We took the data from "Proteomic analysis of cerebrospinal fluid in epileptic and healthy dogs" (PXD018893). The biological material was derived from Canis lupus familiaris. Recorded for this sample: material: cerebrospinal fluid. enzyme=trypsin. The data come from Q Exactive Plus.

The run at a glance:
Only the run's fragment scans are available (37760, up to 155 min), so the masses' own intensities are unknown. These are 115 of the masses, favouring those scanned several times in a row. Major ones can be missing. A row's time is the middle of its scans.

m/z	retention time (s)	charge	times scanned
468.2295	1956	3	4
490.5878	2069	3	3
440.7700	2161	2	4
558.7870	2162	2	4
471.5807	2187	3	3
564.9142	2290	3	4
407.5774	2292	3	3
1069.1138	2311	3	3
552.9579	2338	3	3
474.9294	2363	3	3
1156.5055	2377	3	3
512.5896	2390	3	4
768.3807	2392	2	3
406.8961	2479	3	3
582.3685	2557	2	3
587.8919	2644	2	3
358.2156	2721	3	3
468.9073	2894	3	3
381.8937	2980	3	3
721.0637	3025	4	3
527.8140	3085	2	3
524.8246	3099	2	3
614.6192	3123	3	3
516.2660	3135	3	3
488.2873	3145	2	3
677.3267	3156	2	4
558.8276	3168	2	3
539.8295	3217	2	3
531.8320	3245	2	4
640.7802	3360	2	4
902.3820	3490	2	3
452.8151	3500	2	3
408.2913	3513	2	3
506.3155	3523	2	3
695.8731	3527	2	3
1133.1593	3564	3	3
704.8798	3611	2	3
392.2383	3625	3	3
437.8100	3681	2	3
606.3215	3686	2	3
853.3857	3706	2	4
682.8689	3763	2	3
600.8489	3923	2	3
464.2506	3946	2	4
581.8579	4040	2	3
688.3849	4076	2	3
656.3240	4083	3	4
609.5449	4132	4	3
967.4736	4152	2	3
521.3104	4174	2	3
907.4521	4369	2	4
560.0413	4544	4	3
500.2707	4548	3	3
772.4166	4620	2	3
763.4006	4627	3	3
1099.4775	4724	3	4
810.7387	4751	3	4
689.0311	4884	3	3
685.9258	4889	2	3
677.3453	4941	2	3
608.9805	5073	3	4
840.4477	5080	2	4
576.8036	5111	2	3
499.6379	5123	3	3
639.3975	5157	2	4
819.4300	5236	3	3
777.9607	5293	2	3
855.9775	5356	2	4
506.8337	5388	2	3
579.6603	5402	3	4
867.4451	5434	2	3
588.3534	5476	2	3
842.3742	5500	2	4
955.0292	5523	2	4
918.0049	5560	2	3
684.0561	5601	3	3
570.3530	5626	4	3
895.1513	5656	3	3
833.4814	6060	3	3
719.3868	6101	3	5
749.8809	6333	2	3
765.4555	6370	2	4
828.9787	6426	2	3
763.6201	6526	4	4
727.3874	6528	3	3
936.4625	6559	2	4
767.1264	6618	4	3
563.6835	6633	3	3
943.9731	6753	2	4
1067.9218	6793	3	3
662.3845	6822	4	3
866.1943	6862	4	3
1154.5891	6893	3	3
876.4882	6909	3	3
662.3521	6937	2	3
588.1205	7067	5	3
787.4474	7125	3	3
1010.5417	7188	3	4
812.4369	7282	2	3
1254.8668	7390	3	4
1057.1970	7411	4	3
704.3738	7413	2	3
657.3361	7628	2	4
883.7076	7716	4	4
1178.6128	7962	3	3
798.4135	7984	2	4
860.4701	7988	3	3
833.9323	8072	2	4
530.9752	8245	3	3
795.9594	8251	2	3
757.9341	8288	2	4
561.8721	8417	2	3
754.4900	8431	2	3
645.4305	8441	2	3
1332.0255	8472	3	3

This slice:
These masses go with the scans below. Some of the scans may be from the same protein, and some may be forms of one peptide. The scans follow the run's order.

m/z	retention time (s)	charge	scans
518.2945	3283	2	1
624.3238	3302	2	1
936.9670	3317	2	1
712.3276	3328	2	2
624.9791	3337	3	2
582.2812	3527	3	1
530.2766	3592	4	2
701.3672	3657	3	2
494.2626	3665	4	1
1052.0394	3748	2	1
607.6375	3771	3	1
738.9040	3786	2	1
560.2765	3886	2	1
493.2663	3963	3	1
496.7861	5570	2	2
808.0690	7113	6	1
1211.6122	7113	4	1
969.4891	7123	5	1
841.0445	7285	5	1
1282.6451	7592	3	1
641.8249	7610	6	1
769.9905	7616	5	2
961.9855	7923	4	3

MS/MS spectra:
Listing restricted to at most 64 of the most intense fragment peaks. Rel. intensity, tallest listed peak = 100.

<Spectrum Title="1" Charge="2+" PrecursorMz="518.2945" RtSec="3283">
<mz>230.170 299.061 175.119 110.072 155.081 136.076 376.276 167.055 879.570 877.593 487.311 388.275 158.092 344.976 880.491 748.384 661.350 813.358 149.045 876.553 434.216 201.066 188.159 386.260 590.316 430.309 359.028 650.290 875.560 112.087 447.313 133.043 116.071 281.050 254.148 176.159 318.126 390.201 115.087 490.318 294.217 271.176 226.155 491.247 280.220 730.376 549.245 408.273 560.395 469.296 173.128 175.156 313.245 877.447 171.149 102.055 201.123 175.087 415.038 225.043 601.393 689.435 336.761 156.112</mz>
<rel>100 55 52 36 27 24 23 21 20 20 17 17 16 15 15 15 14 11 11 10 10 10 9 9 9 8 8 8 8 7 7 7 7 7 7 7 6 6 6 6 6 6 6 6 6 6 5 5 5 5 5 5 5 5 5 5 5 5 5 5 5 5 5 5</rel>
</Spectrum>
What it could be:
* [+229.1629]-C[+57.0215]TVASLR (firm, 98%)
Fragment matches: 112.087 [imm. R-NH3], 133.043 [imm. C(cam)], 158.092 [y1-NH3], 175.119 [y1], 230.170 [cleaved tag], 271.176 [y2-NH3], 390.201 [b1], 491.247 [b2], 590.316 [b3], 661.350 [b4], 730.376 [b5-H2O], 748.384 [b5]

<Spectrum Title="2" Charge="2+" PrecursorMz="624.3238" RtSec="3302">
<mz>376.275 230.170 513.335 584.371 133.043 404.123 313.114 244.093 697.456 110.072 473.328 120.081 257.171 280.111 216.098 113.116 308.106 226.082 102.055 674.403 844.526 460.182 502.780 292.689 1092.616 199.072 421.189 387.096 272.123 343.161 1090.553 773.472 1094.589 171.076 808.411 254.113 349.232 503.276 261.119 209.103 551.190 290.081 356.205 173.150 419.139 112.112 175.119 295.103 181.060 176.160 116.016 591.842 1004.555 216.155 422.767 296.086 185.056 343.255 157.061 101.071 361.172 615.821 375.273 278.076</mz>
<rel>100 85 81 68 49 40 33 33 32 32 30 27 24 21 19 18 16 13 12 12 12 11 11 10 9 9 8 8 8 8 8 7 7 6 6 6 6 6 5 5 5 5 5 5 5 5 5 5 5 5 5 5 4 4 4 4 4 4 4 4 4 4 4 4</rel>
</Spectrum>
What it could be:
* NEC[+57.0215]FLAHK[+229.1629] (firm, 99%)
Fragment matches: 102.055 [imm. E], 110.072 [imm. H], 120.081 [imm. F], 133.043 [imm. C(cam)], 209.103 [AH internal], 216.098 [a2], 226.082 [b2-H2O], 230.170 [cleaved tag], 244.093 [b2], 280.111 [C[+57.0215]F-CO internal], 290.081 [EC[+57.0215] internal], 308.106 [C[+57.0215]F internal], 349.232 [y4 2+], 376.275 [y1], 387.096 [b3-NH3], 404.123 [b3], 421.189 [C[+57.0215]FL internal], 422.767 [y5 2+], 502.780 [y6 2+], 513.335 [y2], 551.190 [b4], 584.371 [y3], 697.456 [y4], 844.526 [y5], 1004.555 [y6]

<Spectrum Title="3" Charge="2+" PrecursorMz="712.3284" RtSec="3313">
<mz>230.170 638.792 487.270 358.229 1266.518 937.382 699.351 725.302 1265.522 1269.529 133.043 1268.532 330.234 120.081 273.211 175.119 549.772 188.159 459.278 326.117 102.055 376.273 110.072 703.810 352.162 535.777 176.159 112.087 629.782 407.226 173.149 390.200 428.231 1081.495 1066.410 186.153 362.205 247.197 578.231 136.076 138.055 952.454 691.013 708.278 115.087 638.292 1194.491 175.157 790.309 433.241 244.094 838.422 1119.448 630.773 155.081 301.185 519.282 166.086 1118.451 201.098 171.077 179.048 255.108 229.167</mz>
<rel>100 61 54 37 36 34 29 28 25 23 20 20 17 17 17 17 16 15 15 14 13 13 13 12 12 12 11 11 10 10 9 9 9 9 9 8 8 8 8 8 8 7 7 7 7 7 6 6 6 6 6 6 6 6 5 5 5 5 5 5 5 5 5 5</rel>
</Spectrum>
What it could be:
* [+229.1629]-QEPDRNEC[+57.0215]F (firm, 99%)
Fragment matches: 102.055 [imm. E], 112.087 [imm. R-NH3], 120.081 [imm. F], 133.043 [imm. C(cam)], 166.086 [y1], 230.170 [cleaved tag], 326.117 [y2], 330.234 [a1], 358.229 [b1], 428.231 [b5 2+], 459.278 [a2], 487.270 [b2], 549.772 [b7 2+], 629.782 [b8 2+], 699.351 [b4], 703.810 [prec-NH3 2+], 708.278 [y5-NH3], 725.302 [y5], 838.422 [b5-NH3], 937.382 [y7]

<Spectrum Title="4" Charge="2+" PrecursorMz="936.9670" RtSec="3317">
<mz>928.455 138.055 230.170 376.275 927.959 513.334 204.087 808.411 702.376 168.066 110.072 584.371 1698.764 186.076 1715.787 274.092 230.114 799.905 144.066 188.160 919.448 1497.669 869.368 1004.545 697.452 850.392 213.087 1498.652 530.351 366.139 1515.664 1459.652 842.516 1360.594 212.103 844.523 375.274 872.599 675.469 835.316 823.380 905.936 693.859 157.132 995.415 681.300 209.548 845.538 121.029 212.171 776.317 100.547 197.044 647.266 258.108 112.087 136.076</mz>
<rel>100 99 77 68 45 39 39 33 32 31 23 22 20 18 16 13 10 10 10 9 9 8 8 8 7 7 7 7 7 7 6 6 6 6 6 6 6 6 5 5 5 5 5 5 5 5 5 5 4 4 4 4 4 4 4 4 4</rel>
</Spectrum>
Compared with scan 2, the neutral mass is about 625.29 Da heavier. The peaks in common include scan 2's y1, y2, y3, y4, y5 and y6. Moved by the same mass: scan 2's b2 to 869.368 (b7 here).
What it could be:
* QEPDRNEC[+57.0215]FLAHK[+229.1629] (firm, 99%)
Fragment matches: 110.072 [imm. H], 112.087 [imm. R-NH3], 213.087 [PD internal], 230.114 [a2], 230.170 [cleaved tag], 258.108 [b2], 376.275 [y1], 513.334 [y2], 584.371 [y3], 693.859 [y9-NH3 2+], 697.452 [y4], 702.376 [y9 2+], 799.905 [y11-NH3 2+], 808.411 [y11 2+], 844.523 [y5], 869.368 [b7], 927.959 [prec-H2O 2+], 928.455 [prec-NH3 2+], 1004.545 [y6], 1360.594 [b11], 1497.669 [b12]

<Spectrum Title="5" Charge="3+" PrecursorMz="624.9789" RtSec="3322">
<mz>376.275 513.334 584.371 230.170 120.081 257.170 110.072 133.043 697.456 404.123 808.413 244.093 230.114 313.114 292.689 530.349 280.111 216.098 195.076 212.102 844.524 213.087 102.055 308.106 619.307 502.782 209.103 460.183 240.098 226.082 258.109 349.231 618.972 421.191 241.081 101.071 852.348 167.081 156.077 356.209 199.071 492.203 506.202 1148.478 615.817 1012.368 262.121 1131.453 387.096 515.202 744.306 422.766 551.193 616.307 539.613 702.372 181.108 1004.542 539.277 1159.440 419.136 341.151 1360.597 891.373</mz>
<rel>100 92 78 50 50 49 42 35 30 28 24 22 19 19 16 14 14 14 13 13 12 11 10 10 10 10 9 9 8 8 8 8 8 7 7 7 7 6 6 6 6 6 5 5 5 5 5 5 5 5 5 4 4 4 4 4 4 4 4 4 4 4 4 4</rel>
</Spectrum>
The same neutral mass as scan 4, at another charge and at about the same time. Recurring here: scan 4's b11, y1, y2, y3, y4, y5, y9 2+ and y11 2+.
What it could be:
* QEPDRNEC[+57.0215]FLAHK[+229.1629] (firm, 99%)
Fragment matches: 101.071 [a1], 102.055 [imm. E], 110.072 [imm. H], 120.081 [imm. F], 133.043 [imm. C(cam)], 181.108 [AH-CO internal], 209.103 [AH internal], 213.087 [PD internal], 216.098 [NE-CO internal], 226.082 [NE-H2O internal], 230.114 [a2], 230.170 [cleaved tag], 240.098 [b2-H2O], 241.081 [b2-NH3], 244.093 [NE internal], 257.170 [y2 2+], 258.109 [b2], 280.111 [C[+57.0215]F-CO internal], 292.689 [y3 2+], 308.106 [C[+57.0215]F internal], 349.231 [y4 2+], 376.275 [y1], 404.123 [NEC[+57.0215] internal], 421.191 [C[+57.0215]FL internal], 422.766 [y5 2+], 502.782 [y6 2+], 506.202 [b8-H2O 2+], 513.334 [y2], 515.202 [b8 2+], 539.277 [y11 3+], 539.613 [y11 3+ isotope], 551.193 [NEC[+57.0215]F internal], 584.371 [y3], 618.972 [prec-H2O 3+], 619.307 [prec-NH3 3+], 697.456 [y4], 702.372 [y9 2+], 808.413 [y11 2+], 844.524 [y5], 852.348 [b7-NH3], 1159.440 [b9-NH3], 1360.597 [b11]

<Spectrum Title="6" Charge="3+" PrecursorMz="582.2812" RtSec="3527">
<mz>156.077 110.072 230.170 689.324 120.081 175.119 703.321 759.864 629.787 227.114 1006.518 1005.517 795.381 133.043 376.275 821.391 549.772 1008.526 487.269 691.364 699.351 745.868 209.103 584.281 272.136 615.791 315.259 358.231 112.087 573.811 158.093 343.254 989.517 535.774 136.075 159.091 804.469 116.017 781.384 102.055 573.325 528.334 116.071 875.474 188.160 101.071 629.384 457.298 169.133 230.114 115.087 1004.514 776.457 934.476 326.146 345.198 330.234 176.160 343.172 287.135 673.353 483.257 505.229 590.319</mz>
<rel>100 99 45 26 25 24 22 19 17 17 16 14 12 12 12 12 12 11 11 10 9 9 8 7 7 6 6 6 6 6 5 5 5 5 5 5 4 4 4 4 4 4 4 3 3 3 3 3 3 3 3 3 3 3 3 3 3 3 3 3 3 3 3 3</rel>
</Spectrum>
Relative to scan 3, this peptide measures about 321.18 Da heavier. Recurring here: scan 3's b1, b2, b4, b7 2+ and b8 2+.
What it could be:
* [+229.1629]-QEPDRNEC[+57.0215]FLAH (firm, 99%)
Fragment matches: 101.071 [imm. Q], 102.055 [imm. E], 110.072 [imm. H], 112.087 [imm. R-NH3], 120.081 [imm. F], 133.043 [imm. C(cam)], 156.077 [y1], 209.103 [y2-H2O], 227.114 [y2], 230.170 [cleaved tag], 272.136 [DR internal], 330.234 [a1], 358.231 [b1], 487.269 [b2], 549.772 [b7 2+], 629.787 [b8 2+], 699.351 [b4], 703.321 [b9 2+], 759.864 [b10 2+], 795.381 [b11 2+]

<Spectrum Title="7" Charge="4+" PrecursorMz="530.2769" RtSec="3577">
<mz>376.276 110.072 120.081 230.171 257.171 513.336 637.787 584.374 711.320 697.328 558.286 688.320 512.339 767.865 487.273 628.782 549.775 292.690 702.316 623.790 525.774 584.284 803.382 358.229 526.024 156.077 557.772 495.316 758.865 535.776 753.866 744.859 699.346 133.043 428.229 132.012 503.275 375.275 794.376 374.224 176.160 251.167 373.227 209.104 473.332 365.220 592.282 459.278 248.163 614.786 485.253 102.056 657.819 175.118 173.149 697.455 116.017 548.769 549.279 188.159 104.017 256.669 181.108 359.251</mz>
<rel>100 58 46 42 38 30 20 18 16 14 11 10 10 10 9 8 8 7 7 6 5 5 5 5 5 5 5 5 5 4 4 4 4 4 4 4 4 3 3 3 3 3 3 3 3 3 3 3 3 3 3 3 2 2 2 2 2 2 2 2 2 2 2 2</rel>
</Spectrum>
What it could be: unidentified

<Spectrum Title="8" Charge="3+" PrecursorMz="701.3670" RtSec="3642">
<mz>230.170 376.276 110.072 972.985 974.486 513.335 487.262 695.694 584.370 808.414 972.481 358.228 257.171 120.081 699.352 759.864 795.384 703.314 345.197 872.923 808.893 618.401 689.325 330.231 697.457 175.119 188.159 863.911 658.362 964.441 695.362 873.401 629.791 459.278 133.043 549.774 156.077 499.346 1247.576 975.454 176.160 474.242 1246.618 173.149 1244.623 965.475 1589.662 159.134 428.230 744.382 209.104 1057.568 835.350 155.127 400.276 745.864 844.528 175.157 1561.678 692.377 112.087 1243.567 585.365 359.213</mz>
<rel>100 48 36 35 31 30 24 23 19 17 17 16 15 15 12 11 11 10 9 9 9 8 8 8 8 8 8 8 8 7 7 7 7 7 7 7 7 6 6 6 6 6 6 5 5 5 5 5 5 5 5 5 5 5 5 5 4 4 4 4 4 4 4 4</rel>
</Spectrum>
Compared with scan 4, the neutral mass is about 229.16 Da heavier. Shared peaks include that scan's y1, y2, y3, y4, y5 and y11 2+.
What it could be:
* [+229.1629]-QEPDRNEC[+57.0215]FLAHK[+229.1629] (firm, 99%)
Fragment matches: 110.072 [imm. H], 112.087 [imm. R-NH3], 120.081 [imm. F], 133.043 [imm. C(cam)], 209.104 [AH internal], 230.170 [cleaved tag], 257.171 [y2 2+], 330.231 [a1], 358.228 [b1], 376.276 [y1], 428.230 [b5 2+], 459.278 [a2], 513.335 [y2], 549.774 [b7 2+], 584.370 [y3], 629.791 [b8 2+], 695.362 [prec-H2O 3+], 695.694 [prec-NH3 3+], 697.457 [y4], 699.352 [b4], 759.864 [b10 2+], 795.384 [b11 2+], 808.414 [y11 2+], 844.528 [y5], 863.911 [b12 2+]

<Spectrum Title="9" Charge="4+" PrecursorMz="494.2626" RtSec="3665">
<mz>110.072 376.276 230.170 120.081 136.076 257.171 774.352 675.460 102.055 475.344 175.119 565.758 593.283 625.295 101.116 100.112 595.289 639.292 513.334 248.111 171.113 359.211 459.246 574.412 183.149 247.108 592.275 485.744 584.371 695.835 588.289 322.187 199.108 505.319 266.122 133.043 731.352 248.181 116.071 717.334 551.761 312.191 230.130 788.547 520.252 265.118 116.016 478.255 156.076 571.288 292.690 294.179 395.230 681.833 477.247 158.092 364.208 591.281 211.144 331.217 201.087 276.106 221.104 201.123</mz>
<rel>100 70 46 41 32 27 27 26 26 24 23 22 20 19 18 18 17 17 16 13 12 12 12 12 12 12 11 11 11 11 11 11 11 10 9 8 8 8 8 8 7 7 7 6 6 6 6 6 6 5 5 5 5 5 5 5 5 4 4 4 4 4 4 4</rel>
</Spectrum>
Relative to scan 4, this peptide measures about 101.10 Da heavier. The peaks in common include that scan's y1, y2 and y3. Moved by the same mass: that scan's b2 to 359.211 (b1 here).
What it could be:
* [+229.1629]-EPDRNEC[+57.0215]FLAHK[+229.1629] (firm, 99%)
Fragment matches: 102.055 [imm. E], 110.072 [imm. H], 120.081 [imm. F], 133.043 [imm. C(cam)], 230.170 [cleaved tag], 257.171 [y2 2+], 292.690 [y3 2+], 322.187 [LAH internal], 331.217 [a1], 359.211 [b1], 376.276 [y1], 485.744 [b6 2+], 513.334 [y2], 565.758 [b7 2+], 571.288 [b3], 584.371 [y3], 639.292 [b8 2+], 695.835 [b9 2+], 731.352 [b10 2+]

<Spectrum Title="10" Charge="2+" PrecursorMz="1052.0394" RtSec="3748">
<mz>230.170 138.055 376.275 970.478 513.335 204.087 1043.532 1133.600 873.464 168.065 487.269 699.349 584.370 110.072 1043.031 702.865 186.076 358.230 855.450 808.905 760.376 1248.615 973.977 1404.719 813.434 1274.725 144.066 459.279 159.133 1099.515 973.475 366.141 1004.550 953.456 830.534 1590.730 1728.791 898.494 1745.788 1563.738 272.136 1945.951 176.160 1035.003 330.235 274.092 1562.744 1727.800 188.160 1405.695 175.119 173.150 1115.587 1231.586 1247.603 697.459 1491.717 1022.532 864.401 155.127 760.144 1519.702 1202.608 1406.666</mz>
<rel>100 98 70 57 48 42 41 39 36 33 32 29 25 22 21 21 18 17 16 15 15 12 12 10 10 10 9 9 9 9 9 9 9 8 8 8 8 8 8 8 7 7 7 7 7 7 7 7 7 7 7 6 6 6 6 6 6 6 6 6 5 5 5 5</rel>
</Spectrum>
Relative to scan 8, the neutral mass is about 0.99 Da heavier. Recurring here: scan 8's b1, b4, y1, y2, y3 and y4. Shifted by that mass, divided by the ion's charge: that scan's b12 2+ to 864.401, y11 2+ to 808.905.
What it could be:
* [+229.1629]-QEPDRN[+0.9840]EC[+57.0215]FLAHK[+229.1629] (firm, 99%)
Fragment matches: 110.072 [imm. H], 230.170 [cleaved tag], 272.136 [DR internal], 330.235 [a1], 358.230 [b1], 376.275 [y1], 459.279 [a2], 487.269 [b2], 513.335 [y2], 584.370 [y3], 697.459 [y4], 699.349 [b4], 702.865 [y9 2+], 760.376 [y10 2+], 808.905 [y11 2+], 855.450 [b5], 864.401 [b12 2+], 953.456 [b6-NH3], 970.478 [b6], 1004.550 [y6], 1043.031 [prec-H2O 2+], 1043.532 [prec-NH3 2+], 1099.515 [b7], 1115.587 [y7-H2O], 1133.600 [y7], 1231.586 [y8-NH3], 1248.615 [y8], 1404.719 [y9], 1519.702 [b10], 1562.744 [a11], 1563.738 [a11 isotope], 1590.730 [b11], 1727.800 [b12], 1728.791 [b12 isotope]

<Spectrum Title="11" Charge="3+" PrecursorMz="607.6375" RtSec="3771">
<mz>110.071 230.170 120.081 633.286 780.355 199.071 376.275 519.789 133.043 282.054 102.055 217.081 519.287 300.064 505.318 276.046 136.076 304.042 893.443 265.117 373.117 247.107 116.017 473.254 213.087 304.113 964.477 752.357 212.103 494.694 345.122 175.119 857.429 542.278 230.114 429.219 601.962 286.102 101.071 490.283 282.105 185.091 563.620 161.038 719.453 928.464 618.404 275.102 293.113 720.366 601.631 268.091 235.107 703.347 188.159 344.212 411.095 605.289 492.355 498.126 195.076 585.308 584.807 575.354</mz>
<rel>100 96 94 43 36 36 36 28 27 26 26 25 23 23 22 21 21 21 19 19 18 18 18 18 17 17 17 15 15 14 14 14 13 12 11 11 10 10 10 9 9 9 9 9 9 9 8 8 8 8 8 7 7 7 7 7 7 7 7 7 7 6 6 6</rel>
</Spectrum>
What it could be:
* [+229.1629]-NEC[+57.0215]FLAHK[+229.1629]DDN (firm, 99%)
Fragment matches: 102.055 [imm. E], 110.071 [imm. H], 120.081 [imm. F], 133.043 [imm. C(cam)], 230.170 [cleaved tag], 344.212 [b1], 429.219 [y5 2+], 473.254 [b2], 601.631 [prec-H2O 3+], 601.962 [prec-NH3 3+], 605.289 [a3], 633.286 [b3], 703.347 [y4-NH3], 720.366 [y4], 752.357 [a4], 780.355 [b4], 857.429 [y5], 893.443 [b5], 928.464 [y6], 964.477 [b6]

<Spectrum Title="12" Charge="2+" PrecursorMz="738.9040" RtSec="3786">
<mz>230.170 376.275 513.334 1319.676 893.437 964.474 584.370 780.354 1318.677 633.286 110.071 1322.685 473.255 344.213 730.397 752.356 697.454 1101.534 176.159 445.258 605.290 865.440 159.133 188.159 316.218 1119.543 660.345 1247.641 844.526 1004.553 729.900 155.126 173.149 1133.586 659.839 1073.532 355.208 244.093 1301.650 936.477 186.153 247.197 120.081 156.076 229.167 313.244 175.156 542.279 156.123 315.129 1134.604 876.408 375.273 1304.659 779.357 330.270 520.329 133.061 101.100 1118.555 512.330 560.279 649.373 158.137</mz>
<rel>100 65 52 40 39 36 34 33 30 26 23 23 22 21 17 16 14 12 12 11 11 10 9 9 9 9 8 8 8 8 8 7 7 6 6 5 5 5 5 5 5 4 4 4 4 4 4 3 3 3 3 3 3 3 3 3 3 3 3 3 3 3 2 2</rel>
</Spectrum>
Relative to scan 2, the neutral mass is about 229.16 Da heavier. Recurring here: scan 2's y1, y2, y3, y4, y5 and y6. Moved by the same mass: that scan's b2 to 473.255, b3 to 633.286, b4 to 780.354.
What it could be:
* [+229.1629]-NEC[+57.0215]FLAHK[+229.1629] (firm, 99%)
Fragment matches: 110.071 [imm. H], 120.081 [imm. F], 230.170 [cleaved tag], 316.218 [a1], 344.213 [b1], 376.275 [y1], 445.258 [a2], 473.255 [b2], 513.334 [y2], 584.370 [y3], 605.290 [a3], 633.286 [b3], 697.454 [y4], 729.900 [prec-H2O 2+], 730.397 [prec-NH3 2+], 752.356 [a4], 780.354 [b4], 844.526 [y5], 865.440 [a5], 876.408 [b5-NH3], 893.437 [b5], 936.477 [a6], 964.474 [b6], 1004.553 [y6], 1073.532 [a7], 1101.534 [b7], 1133.586 [y7]

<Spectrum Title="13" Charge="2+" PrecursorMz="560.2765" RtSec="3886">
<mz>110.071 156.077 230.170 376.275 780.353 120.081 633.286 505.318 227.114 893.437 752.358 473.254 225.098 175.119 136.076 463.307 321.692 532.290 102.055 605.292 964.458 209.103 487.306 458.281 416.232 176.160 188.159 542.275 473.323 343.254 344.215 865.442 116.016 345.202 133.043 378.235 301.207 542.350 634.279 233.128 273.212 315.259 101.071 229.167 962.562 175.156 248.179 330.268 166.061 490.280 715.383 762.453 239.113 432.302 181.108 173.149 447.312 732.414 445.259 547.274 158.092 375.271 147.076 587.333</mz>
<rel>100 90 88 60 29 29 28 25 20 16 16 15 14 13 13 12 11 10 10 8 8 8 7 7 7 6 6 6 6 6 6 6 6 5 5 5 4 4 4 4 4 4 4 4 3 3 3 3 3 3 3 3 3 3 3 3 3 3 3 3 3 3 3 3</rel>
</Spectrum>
Compared with scan 12, this peptide measures about 357.25 Da lighter. Shared peaks include that scan's b1, b2, b3, b4 and b5. Shifted by that mass: scan 12's y2 to 156.077 (y1 here), y3 to 227.114 (y2 here).
What it could be:
* [+229.1629]-NEC[+57.0215]FLAH (firm, 98%)
Fragment matches: 102.055 [imm. E], 110.071 [imm. H], 120.081 [imm. F], 133.043 [imm. C(cam)], 156.077 [y1], 209.103 [y2-H2O], 227.114 [y2], 230.170 [cleaved tag], 344.215 [b1], 445.259 [a2], 473.254 [b2], 605.292 [a3], 633.286 [b3], 752.358 [a4], 780.353 [b4], 865.442 [a5], 893.437 [b5]

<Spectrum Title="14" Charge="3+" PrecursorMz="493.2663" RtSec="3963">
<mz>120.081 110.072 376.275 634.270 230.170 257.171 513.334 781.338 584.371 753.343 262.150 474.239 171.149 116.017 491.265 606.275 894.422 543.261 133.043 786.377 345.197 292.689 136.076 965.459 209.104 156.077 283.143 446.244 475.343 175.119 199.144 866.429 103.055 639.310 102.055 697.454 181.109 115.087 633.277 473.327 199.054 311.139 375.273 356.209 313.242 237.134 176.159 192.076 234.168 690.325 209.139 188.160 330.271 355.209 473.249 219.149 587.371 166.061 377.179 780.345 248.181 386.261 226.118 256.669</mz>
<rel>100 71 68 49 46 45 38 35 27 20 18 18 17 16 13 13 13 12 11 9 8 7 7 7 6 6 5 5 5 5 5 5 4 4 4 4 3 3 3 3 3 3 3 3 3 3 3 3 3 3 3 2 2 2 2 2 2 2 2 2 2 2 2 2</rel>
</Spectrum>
Compared with scan 12, the neutral mass is about 0.98 Da heavier. Shared peaks include that scan's y1, y2, y3 and y4. Shifted by that mass: that scan's b1 to 345.197, b2 to 474.239, b3 to 634.270, b4 to 781.338, b5 to 894.422.
What it could be:
* [+229.1629]-N[+0.9840]EC[+57.0215]FLAHK[+229.1629] (firm, 99%)
Fragment matches: 102.055 [imm. E], 110.072 [imm. H], 120.081 [imm. F], 133.043 [imm. C(cam)], 181.109 [AH-CO internal], 209.104 [AH internal], 230.170 [cleaved tag], 257.171 [y2 2+], 292.689 [y3 2+], 345.197 [b1], 376.275 [y1], 446.244 [a2], 474.239 [b2], 513.334 [y2], 584.371 [y3], 606.275 [a3], 634.270 [b3], 697.454 [y4], 753.343 [a4], 781.338 [b4], 866.429 [a5], 894.422 [b5], 965.459 [b6]

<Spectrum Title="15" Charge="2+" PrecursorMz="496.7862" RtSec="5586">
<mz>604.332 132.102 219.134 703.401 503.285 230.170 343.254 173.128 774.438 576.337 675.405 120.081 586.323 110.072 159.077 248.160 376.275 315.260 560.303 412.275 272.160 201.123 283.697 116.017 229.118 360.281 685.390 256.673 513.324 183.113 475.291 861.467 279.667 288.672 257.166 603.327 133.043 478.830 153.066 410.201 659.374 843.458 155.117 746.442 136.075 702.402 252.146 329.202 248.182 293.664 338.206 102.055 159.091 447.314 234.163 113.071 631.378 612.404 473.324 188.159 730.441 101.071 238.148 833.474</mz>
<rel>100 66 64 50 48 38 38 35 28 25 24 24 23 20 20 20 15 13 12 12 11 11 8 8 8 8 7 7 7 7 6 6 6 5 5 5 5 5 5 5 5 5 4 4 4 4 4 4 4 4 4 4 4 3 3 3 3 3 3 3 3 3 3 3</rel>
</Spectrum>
What it could be:
* [+229.1629]-LC[+57.0215]TVASL (firm, 99%)
Fragment matches: 132.102 [y1], 133.043 [imm. C(cam)], 159.077 [AS internal], 201.123 [y2-H2O], 219.134 [y2], 230.170 [cleaved tag], 272.160 [y3-H2O], 315.260 [a1], 343.254 [b1], 475.291 [a2], 503.285 [b2], 576.337 [a3], 586.323 [b3-H2O], 604.332 [b3], 675.405 [a4], 685.390 [b4-H2O], 703.401 [b4], 746.442 [a5], 774.438 [b5], 833.474 [a6], 843.458 [b6-H2O], 861.467 [b6]

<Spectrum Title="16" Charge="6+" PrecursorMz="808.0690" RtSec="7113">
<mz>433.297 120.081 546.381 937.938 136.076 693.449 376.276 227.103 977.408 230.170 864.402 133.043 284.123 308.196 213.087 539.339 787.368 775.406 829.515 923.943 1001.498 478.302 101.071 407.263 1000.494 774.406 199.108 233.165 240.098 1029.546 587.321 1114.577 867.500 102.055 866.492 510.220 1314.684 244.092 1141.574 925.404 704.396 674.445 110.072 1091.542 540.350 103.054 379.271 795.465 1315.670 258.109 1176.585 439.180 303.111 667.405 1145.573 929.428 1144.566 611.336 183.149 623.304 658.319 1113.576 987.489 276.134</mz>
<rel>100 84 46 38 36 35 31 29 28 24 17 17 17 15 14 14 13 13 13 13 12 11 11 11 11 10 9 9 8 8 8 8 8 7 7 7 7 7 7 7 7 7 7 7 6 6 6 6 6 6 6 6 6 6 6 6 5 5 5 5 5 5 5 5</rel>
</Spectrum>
What it could be:
* NEC[+57.0215]FLAHK[+229.1629]DDNPGFPPLVAPEPDALC[+57.0215]AAFQDNEQLFLGK[+229.1629] (good, 90%)
Fragment matches: 101.071 [imm. Q], 102.055 [imm. E], 110.072 [imm. H], 120.081 [imm. F], 133.043 [imm. C(cam)], 199.108 [PE-CO internal], 213.087 [PD internal], 227.103 [PE internal], 230.170 [cleaved tag], 240.098 [EQ-H2O internal], 244.092 [b2], 258.109 [EQ internal], 276.134 [FQ internal], 284.123 [PDA internal], 303.111 [C[+57.0215]AA internal], 308.196 [PPL internal], 376.276 [y1], 407.263 [PPLV internal], 433.297 [y2], 439.180 [PEPD internal], 478.302 [PPLVA internal], 510.220 [PEPDA internal], 546.381 [y3], 623.304 [PEPDAL internal], 693.449 [y4], 787.368 [b11 2+], 864.402 [b13 2+], 929.428 [b14-NH3 2+], 937.938 [b14 2+], 1091.542 [b17 2+], 1176.585 [b19 2+]

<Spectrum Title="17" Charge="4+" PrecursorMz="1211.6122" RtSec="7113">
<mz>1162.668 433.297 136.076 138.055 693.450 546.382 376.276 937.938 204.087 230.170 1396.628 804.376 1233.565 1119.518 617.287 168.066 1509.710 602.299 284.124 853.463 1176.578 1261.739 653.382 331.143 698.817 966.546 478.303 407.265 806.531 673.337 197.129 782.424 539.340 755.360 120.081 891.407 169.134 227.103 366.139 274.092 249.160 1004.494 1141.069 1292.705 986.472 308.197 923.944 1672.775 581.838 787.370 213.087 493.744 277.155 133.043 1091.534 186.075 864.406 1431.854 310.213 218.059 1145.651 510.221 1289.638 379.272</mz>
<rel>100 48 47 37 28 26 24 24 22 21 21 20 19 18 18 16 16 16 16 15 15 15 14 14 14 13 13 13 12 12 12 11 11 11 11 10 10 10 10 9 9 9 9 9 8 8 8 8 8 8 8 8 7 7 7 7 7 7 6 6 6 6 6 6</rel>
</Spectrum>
The same neutral mass as scan 16, at another charge and at about the same time. The peaks in common include scan 16's b13 2+, b14 2+, b17 2+, b19 2+, y1, y2, y3 and y4.
What it could be:
* NEC[+57.0215]FLAHK[+229.1629]DDNPGFPPLVAPEPDALC[+57.0215]AAFQDNEQLFLGK[+229.1629] (good, 90%)
Fragment matches: 120.081 [imm. F], 133.043 [imm. C(cam)], 230.170 [cleaved tag], 284.124 [PDA internal], 308.197 [PPL internal], 310.213 [PLV internal], 376.276 [y1], 407.265 [PPLV internal], 433.297 [y2], 478.303 [PPLVA internal], 510.221 [PEPDA internal], 546.382 [y3], 693.450 [y4], 787.370 [b11 2+], 806.531 [y5], 864.406 [b13 2+], 937.938 [b14 2+], 986.472 [b15 2+], 1091.534 [b17 2+], 1141.069 [b18 2+], 1176.578 [b19 2+], 1289.638 [b21 2+], 1292.705 [y9]

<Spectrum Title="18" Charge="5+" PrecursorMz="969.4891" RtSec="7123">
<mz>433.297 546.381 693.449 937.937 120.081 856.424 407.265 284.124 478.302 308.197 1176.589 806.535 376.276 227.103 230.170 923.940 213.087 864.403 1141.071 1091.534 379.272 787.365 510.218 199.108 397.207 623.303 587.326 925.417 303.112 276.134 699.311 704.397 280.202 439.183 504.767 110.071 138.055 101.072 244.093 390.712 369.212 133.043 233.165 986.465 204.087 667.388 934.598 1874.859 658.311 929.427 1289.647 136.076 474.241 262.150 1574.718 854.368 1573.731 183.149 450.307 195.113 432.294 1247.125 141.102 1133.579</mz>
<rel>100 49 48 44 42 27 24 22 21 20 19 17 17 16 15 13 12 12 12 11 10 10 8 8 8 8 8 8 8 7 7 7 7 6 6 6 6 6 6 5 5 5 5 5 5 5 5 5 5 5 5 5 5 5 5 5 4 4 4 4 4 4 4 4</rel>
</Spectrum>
The same neutral mass as scan 17, at another charge and at about the same time. Recurring here: scan 17's b18 2+, b19 2+, b21 2+, y1, y2, y3, y4 and y5.
What it could be:
* NEC[+57.0215]FLAHK[+229.1629]DDNPGFPPLVAPEPDALC[+57.0215]AAFQDNEQLFLGK[+229.1629] (good, 90%)
Fragment matches: 101.072 [imm. Q], 110.071 [imm. H], 120.081 [imm. F], 133.043 [imm. C(cam)], 195.113 [PP internal], 199.108 [PE-CO internal], 213.087 [PD internal], 227.103 [PE internal], 230.170 [cleaved tag], 244.093 [b2], 276.134 [FQ internal], 284.124 [PDA internal], 303.112 [C[+57.0215]AA internal], 308.197 [PPL internal], 376.276 [y1], 397.207 [VAPE internal], 407.265 [PPLV internal], 433.297 [y2], 439.183 [PEPD internal], 478.302 [PPLVA internal], 510.218 [PEPDA internal], 546.381 [y3], 623.303 [PEPDAL internal], 693.449 [y4], 787.365 [b11 2+], 806.535 [y5], 854.368 [b7-H2O], 864.403 [b13 2+], 929.427 [b14-NH3 2+], 934.598 [y6], 937.937 [b14 2+], 986.465 [b15 2+], 1091.534 [b17 2+], 1133.579 [y18 2+], 1141.071 [b18 2+], 1176.589 [b19 2+], 1289.647 [b21 2+], 1573.731 [b11], 1874.859 [b14]

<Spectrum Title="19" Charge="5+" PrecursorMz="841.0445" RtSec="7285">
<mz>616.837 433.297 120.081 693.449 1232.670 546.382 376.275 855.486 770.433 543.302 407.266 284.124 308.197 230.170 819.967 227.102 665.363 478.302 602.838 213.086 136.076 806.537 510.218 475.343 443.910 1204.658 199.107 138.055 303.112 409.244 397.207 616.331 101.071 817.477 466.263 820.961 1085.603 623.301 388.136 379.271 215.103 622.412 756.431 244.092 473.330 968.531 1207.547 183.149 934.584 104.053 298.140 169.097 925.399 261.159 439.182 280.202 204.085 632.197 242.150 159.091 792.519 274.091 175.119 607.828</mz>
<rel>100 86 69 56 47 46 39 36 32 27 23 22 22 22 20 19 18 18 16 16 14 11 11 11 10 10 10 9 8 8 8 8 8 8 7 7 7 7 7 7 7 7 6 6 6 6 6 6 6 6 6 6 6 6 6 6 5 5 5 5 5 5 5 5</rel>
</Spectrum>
Against scan 16, the neutral mass is about 642.18 Da lighter. The peaks in common include scan 16's y1, y2, y3 and y4. Shifted by that mass, divided by the ion's charge: scan 16's b13 2+ to 543.302 (b6 2+ here), b14 2+ to 616.837 (b7 2+ here), b17 2+ to 770.433 (b10 2+ here), b19 2+ to 855.486 (b12 2+ here).
What it could be:
* [+229.1629]-K[+229.1629]DDNPGFPPLVAPEPDALC[+57.0215]AAFQDNEQLFLGK[+229.1629] (good, 90%)
Fragment matches: 101.071 [imm. Q], 120.081 [imm. F], 169.097 [AP internal], 199.107 [PE-CO internal], 213.086 [PD internal], 227.102 [PE internal], 230.170 [cleaved tag], 242.150 [QL internal], 244.092 [QD internal], 261.159 [LF internal], 284.124 [PDA internal], 298.140 [APE internal], 303.112 [C[+57.0215]AA internal], 308.197 [PPL internal], 376.275 [y1], 397.207 [VAPE internal], 407.266 [PPLV internal], 409.244 [b3 2+], 433.297 [y2], 439.182 [PEPD internal], 466.263 [b4 2+], 478.302 [PPLVA internal], 510.218 [PEPDA internal], 543.302 [b6 2+], 546.382 [y3], 607.828 [b7-H2O 2+], 616.837 [b7 2+], 623.301 [PEPDAL internal], 665.363 [b8 2+], 693.449 [y4], 770.433 [b10 2+], 806.537 [y5], 817.477 [b3], 819.967 [b11 2+], 855.486 [b12 2+], 934.584 [y6], 968.531 [b14 2+], 1085.603 [b6], 1232.670 [b7]

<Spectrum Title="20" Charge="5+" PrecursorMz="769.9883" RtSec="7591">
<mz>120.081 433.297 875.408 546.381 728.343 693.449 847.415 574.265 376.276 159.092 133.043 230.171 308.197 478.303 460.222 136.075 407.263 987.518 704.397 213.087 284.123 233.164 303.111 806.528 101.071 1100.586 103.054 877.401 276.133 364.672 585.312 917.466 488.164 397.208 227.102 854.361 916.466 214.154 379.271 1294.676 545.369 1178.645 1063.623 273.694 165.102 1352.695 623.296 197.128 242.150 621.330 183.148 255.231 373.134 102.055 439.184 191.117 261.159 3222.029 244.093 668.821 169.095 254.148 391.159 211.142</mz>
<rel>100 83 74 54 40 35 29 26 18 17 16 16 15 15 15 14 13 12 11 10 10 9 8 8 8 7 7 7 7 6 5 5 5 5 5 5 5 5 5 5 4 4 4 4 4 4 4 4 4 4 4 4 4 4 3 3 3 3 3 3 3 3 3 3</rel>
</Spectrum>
What it could be:
* [+229.1629]-DDNPGFPPLVAPEPDALC[+57.0215]AAFQDN[+0.9840]EQLFLGK[+229.1629] as its M+1 isotope (good, 85%)
* something else (speculative, 15%)
Fragment matches: 101.071 [imm. Q], 102.055 [imm. E], 120.081 [imm. F], 133.043 [imm. C(cam)], 169.095 [AP internal], 183.148 [PL-CO internal], 211.142 [PL internal], 213.087 [PD internal], 214.154 [QL-CO internal], 227.102 [PE internal], 230.171 [cleaved tag], 233.164 [LF-CO internal], 242.150 [QL internal], 244.093 [QD internal], 261.159 [LF internal], 273.694 [y3 2+], 276.133 [FQ internal], 284.123 [PDA internal], 303.111 [C[+57.0215]AA internal], 308.197 [PPL internal], 373.134 [N[+0.9840]EQ internal], 376.276 [y1], 391.159 [FQD internal], 397.208 [VAPE internal], 407.263 [PPLV internal], 433.297 [y2], 439.184 [PEPD internal], 460.222 [b2], 478.303 [PPLVA internal], 488.164 [QDN[+0.9840]E internal], 546.381 [y3], 574.265 [b3], 693.449 [y4], 728.343 [b5], 806.528 [y5], 847.415 [a6], 875.408 [b6], 1063.623 [y7], 1178.645 [y8], 1352.695 [b11]

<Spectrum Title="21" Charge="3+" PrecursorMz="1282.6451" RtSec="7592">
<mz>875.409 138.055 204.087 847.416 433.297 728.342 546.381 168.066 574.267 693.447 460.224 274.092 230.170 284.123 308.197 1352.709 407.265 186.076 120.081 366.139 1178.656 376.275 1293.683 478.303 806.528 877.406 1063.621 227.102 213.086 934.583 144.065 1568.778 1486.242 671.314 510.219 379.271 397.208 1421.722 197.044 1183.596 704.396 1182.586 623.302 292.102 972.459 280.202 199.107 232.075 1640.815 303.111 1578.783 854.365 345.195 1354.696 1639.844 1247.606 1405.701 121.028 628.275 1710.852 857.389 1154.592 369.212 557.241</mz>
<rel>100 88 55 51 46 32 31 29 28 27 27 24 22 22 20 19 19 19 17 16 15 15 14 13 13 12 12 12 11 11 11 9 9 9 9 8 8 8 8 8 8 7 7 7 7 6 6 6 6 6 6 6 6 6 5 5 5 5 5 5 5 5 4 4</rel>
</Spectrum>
What it could be:
* [+229.1629]-DDNPGFPPLVAPEPDALC[+57.0215]AAFQDN[+0.9840]EQLFLGK[+229.1629] as its M+1 isotope (good, 90%)
Fragment matches: 120.081 [imm. F], 199.107 [PE-CO internal], 213.086 [PD internal], 227.102 [PE internal], 230.170 [cleaved tag], 232.075 [C[+57.0215]A internal], 284.123 [PDA internal], 303.111 [C[+57.0215]AA internal], 308.197 [PPL internal], 345.195 [b1], 376.275 [y1], 397.208 [VAPE internal], 407.265 [PPLV internal], 433.297 [y2], 460.224 [b2], 478.303 [PPLVA internal], 510.219 [PEPDA internal], 546.381 [y3], 557.241 [b3-NH3], 574.267 [b3], 623.302 [PEPDAL internal], 628.275 [PDALC[+57.0215]A internal], 671.314 [b4], 693.447 [y4], 728.342 [b5], 806.528 [y5], 847.416 [a6], 857.389 [b6-H2O], 875.409 [b6], 934.583 [y6], 972.459 [b7], 1063.621 [y7], 1154.592 [a9], 1178.656 [y8], 1182.586 [b9], 1183.596 [b9 isotope], 1293.683 [y9], 1352.709 [b11], 1421.722 [y10], 1578.783 [b13], 1639.844 [y12]

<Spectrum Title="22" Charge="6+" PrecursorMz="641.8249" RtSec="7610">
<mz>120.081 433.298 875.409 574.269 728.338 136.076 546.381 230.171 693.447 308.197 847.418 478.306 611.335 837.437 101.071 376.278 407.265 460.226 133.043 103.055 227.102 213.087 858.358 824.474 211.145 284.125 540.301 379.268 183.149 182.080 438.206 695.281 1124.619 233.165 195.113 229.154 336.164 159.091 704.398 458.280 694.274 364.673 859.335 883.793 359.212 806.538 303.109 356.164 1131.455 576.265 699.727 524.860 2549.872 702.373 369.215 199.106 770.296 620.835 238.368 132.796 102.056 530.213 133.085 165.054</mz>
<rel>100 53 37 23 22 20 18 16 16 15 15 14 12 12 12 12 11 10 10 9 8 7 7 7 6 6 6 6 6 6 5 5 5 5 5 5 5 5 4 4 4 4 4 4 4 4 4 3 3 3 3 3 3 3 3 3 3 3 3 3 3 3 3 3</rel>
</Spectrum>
What it could be:
* [+229.1629]-DDNPGFPPLVAPEPDALC[+57.0215]AAFQDN[+0.9840]EQLFLGK[+229.1629] as its M+1 isotope (fair, 70%)
* [+229.1629]-DDNPGFPPLVAPEPDALC[+57.0215]AAFQ[+0.9840]DNEQLFLGK[+229.1629] as its M+1 isotope (speculative, 15%)
* something else (speculative, 15%)
Fragment matches under the best match: 101.071 [imm. Q], 102.056 [imm. E], 120.081 [imm. F], 133.043 [imm. C(cam)], 183.149 [PL-CO internal], 195.113 [PP internal], 199.106 [PE-CO internal], 211.145 [PL internal], 213.087 [PD internal], 227.102 [PE internal], 230.171 [cleaved tag], 284.125 [PDA internal], 308.197 [PPL internal], 376.278 [y1], 407.265 [PPLV internal], 433.298 [y2], 460.226 [b2], 478.306 [PPLVA internal], 546.381 [y3], 574.269 [b3], 693.447 [y4], 702.373 [y10-H2O 2+], 728.338 [b5], 806.538 [y5], 847.418 [a6], 875.409 [b6]

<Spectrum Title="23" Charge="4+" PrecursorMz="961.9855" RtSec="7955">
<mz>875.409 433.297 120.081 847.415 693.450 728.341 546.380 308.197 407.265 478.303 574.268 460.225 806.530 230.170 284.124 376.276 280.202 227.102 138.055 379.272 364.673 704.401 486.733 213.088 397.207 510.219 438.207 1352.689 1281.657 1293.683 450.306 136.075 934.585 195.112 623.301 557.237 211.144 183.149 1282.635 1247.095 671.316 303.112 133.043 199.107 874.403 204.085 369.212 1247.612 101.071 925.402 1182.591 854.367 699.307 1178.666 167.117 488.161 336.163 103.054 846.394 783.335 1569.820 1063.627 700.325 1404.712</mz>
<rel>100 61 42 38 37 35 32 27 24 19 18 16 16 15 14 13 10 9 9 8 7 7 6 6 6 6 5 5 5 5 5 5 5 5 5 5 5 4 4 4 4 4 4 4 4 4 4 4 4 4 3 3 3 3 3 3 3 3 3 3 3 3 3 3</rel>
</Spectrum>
Relative to scan 19, this peptide measures about 356.27 Da lighter. The peaks in common include that scan's y1, y2, y3, y4, y5 and y6.
What it could be:
* [+229.1629]-DDNPGFPPLVAPEPDALC[+57.0215]AAFQDN[+0.9840]EQLFLGK[+229.1629] (firm, 98%)
Fragment matches: 101.071 [imm. Q], 120.081 [imm. F], 133.043 [imm. C(cam)], 167.117 [PP-CO internal], 183.149 [PL-CO internal], 195.112 [PP internal], 199.107 [PE-CO internal], 211.144 [PL internal], 213.088 [PD internal], 227.102 [PE internal], 230.170 [cleaved tag], 284.124 [PDA internal], 303.112 [C[+57.0215]AA internal], 308.197 [PPL internal], 376.276 [y1], 397.207 [VAPE internal], 407.265 [PPLV internal], 433.297 [y2], 460.225 [b2], 478.303 [PPLVA internal], 488.161 [QDN[+0.9840]E internal], 510.219 [PEPDA internal], 546.380 [y3], 557.237 [b3-NH3], 574.268 [b3], 623.301 [PEPDAL internal], 671.316 [b4], 693.450 [y4], 728.341 [b5], 806.530 [y5], 847.415 [a6], 875.409 [b6], 934.585 [y6], 1063.627 [y7], 1178.666 [y8], 1182.591 [b9], 1247.095 [y20 2+], 1281.657 [b10], 1282.635 [y21 2+], 1293.683 [y9], 1352.689 [b11], 1404.712 [y10-NH3]

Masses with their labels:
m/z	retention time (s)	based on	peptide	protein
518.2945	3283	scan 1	[+229.1629]-C[+57.0215]TVASLR	ALB
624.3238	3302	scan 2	NEC[+57.0215]FLAHK[+229.1629]	ALB
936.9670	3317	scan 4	QEPDRNEC[+57.0215]FLAHK[+229.1629]	ALB
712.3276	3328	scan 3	[+229.1629]-QEPDRNEC[+57.0215]F	ALB
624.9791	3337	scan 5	QEPDRNEC[+57.0215]FLAHK[+229.1629]	ALB
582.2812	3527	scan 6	[+229.1629]-QEPDRNEC[+57.0215]FLAH	ALB
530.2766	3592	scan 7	unlabelled	-
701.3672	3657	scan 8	[+229.1629]-QEPDRNEC[+57.0215]FLAHK[+229.1629]	ALB
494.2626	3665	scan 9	[+229.1629]-EPDRNEC[+57.0215]FLAHK[+229.1629]	ALB
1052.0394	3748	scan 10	[+229.1629]-QEPDRN[+0.9840]EC[+57.0215]FLAHK[+229.1629]	ALB
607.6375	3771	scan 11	[+229.1629]-NEC[+57.0215]FLAHK[+229.1629]DDN	ALB
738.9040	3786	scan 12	[+229.1629]-NEC[+57.0215]FLAHK[+229.1629]	ALB
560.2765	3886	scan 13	[+229.1629]-NEC[+57.0215]FLAH	ALB
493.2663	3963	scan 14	[+229.1629]-N[+0.9840]EC[+57.0215]FLAHK[+229.1629]	ALB
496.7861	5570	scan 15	[+229.1629]-LC[+57.0215]TVASL	ALB
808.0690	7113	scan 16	NEC[+57.0215]FLAHK[+229.1629]DDNPGFPPLVAPEPDALC[+57.0215]AAFQDNEQLFLGK[+229.1629]	ALB
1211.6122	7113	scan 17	NEC[+57.0215]FLAHK[+229.1629]DDNPGFPPLVAPEPDALC[+57.0215]AAFQDNEQLFLGK[+229.1629]	ALB
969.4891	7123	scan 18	NEC[+57.0215]FLAHK[+229.1629]DDNPGFPPLVAPEPDALC[+57.0215]AAFQDNEQLFLGK[+229.1629]	ALB
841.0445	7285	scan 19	[+229.1629]-K[+229.1629]DDNPGFPPLVAPEPDALC[+57.0215]AAFQDNEQLFLGK[+229.1629]	ALB
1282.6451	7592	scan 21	[+229.1629]-DDNPGFPPLVAPEPDALC[+57.0215]AAFQDN[+0.9840]EQLFLGK[+229.1629] as its M+1 isotope	ALB
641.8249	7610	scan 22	[+229.1629]-DDNPGFPPLVAPEPDALC[+57.0215]AAFQDN[+0.9840]EQLFLGK[+229.1629] as its M+1 isotope (uncertain)	ALB
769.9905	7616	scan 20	[+229.1629]-DDNPGFPPLVAPEPDALC[+57.0215]AAFQDN[+0.9840]EQLFLGK[+229.1629] as its M+1 isotope	ALB
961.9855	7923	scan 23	[+229.1629]-DDNPGFPPLVAPEPDALC[+57.0215]AAFQDN[+0.9840]EQLFLGK[+229.1629]	ALB

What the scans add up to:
- Scans 1, 2, 3, 4, 5, 6, 8, 9, 10, 11, 12, 13, 14, 15, 16, 17, 18, 19, 20, 21, 22 and 23: 12 peptides of Albumin (ALB, P49822). These scans cover residues 98-105 and 118-161 of its 608 residues.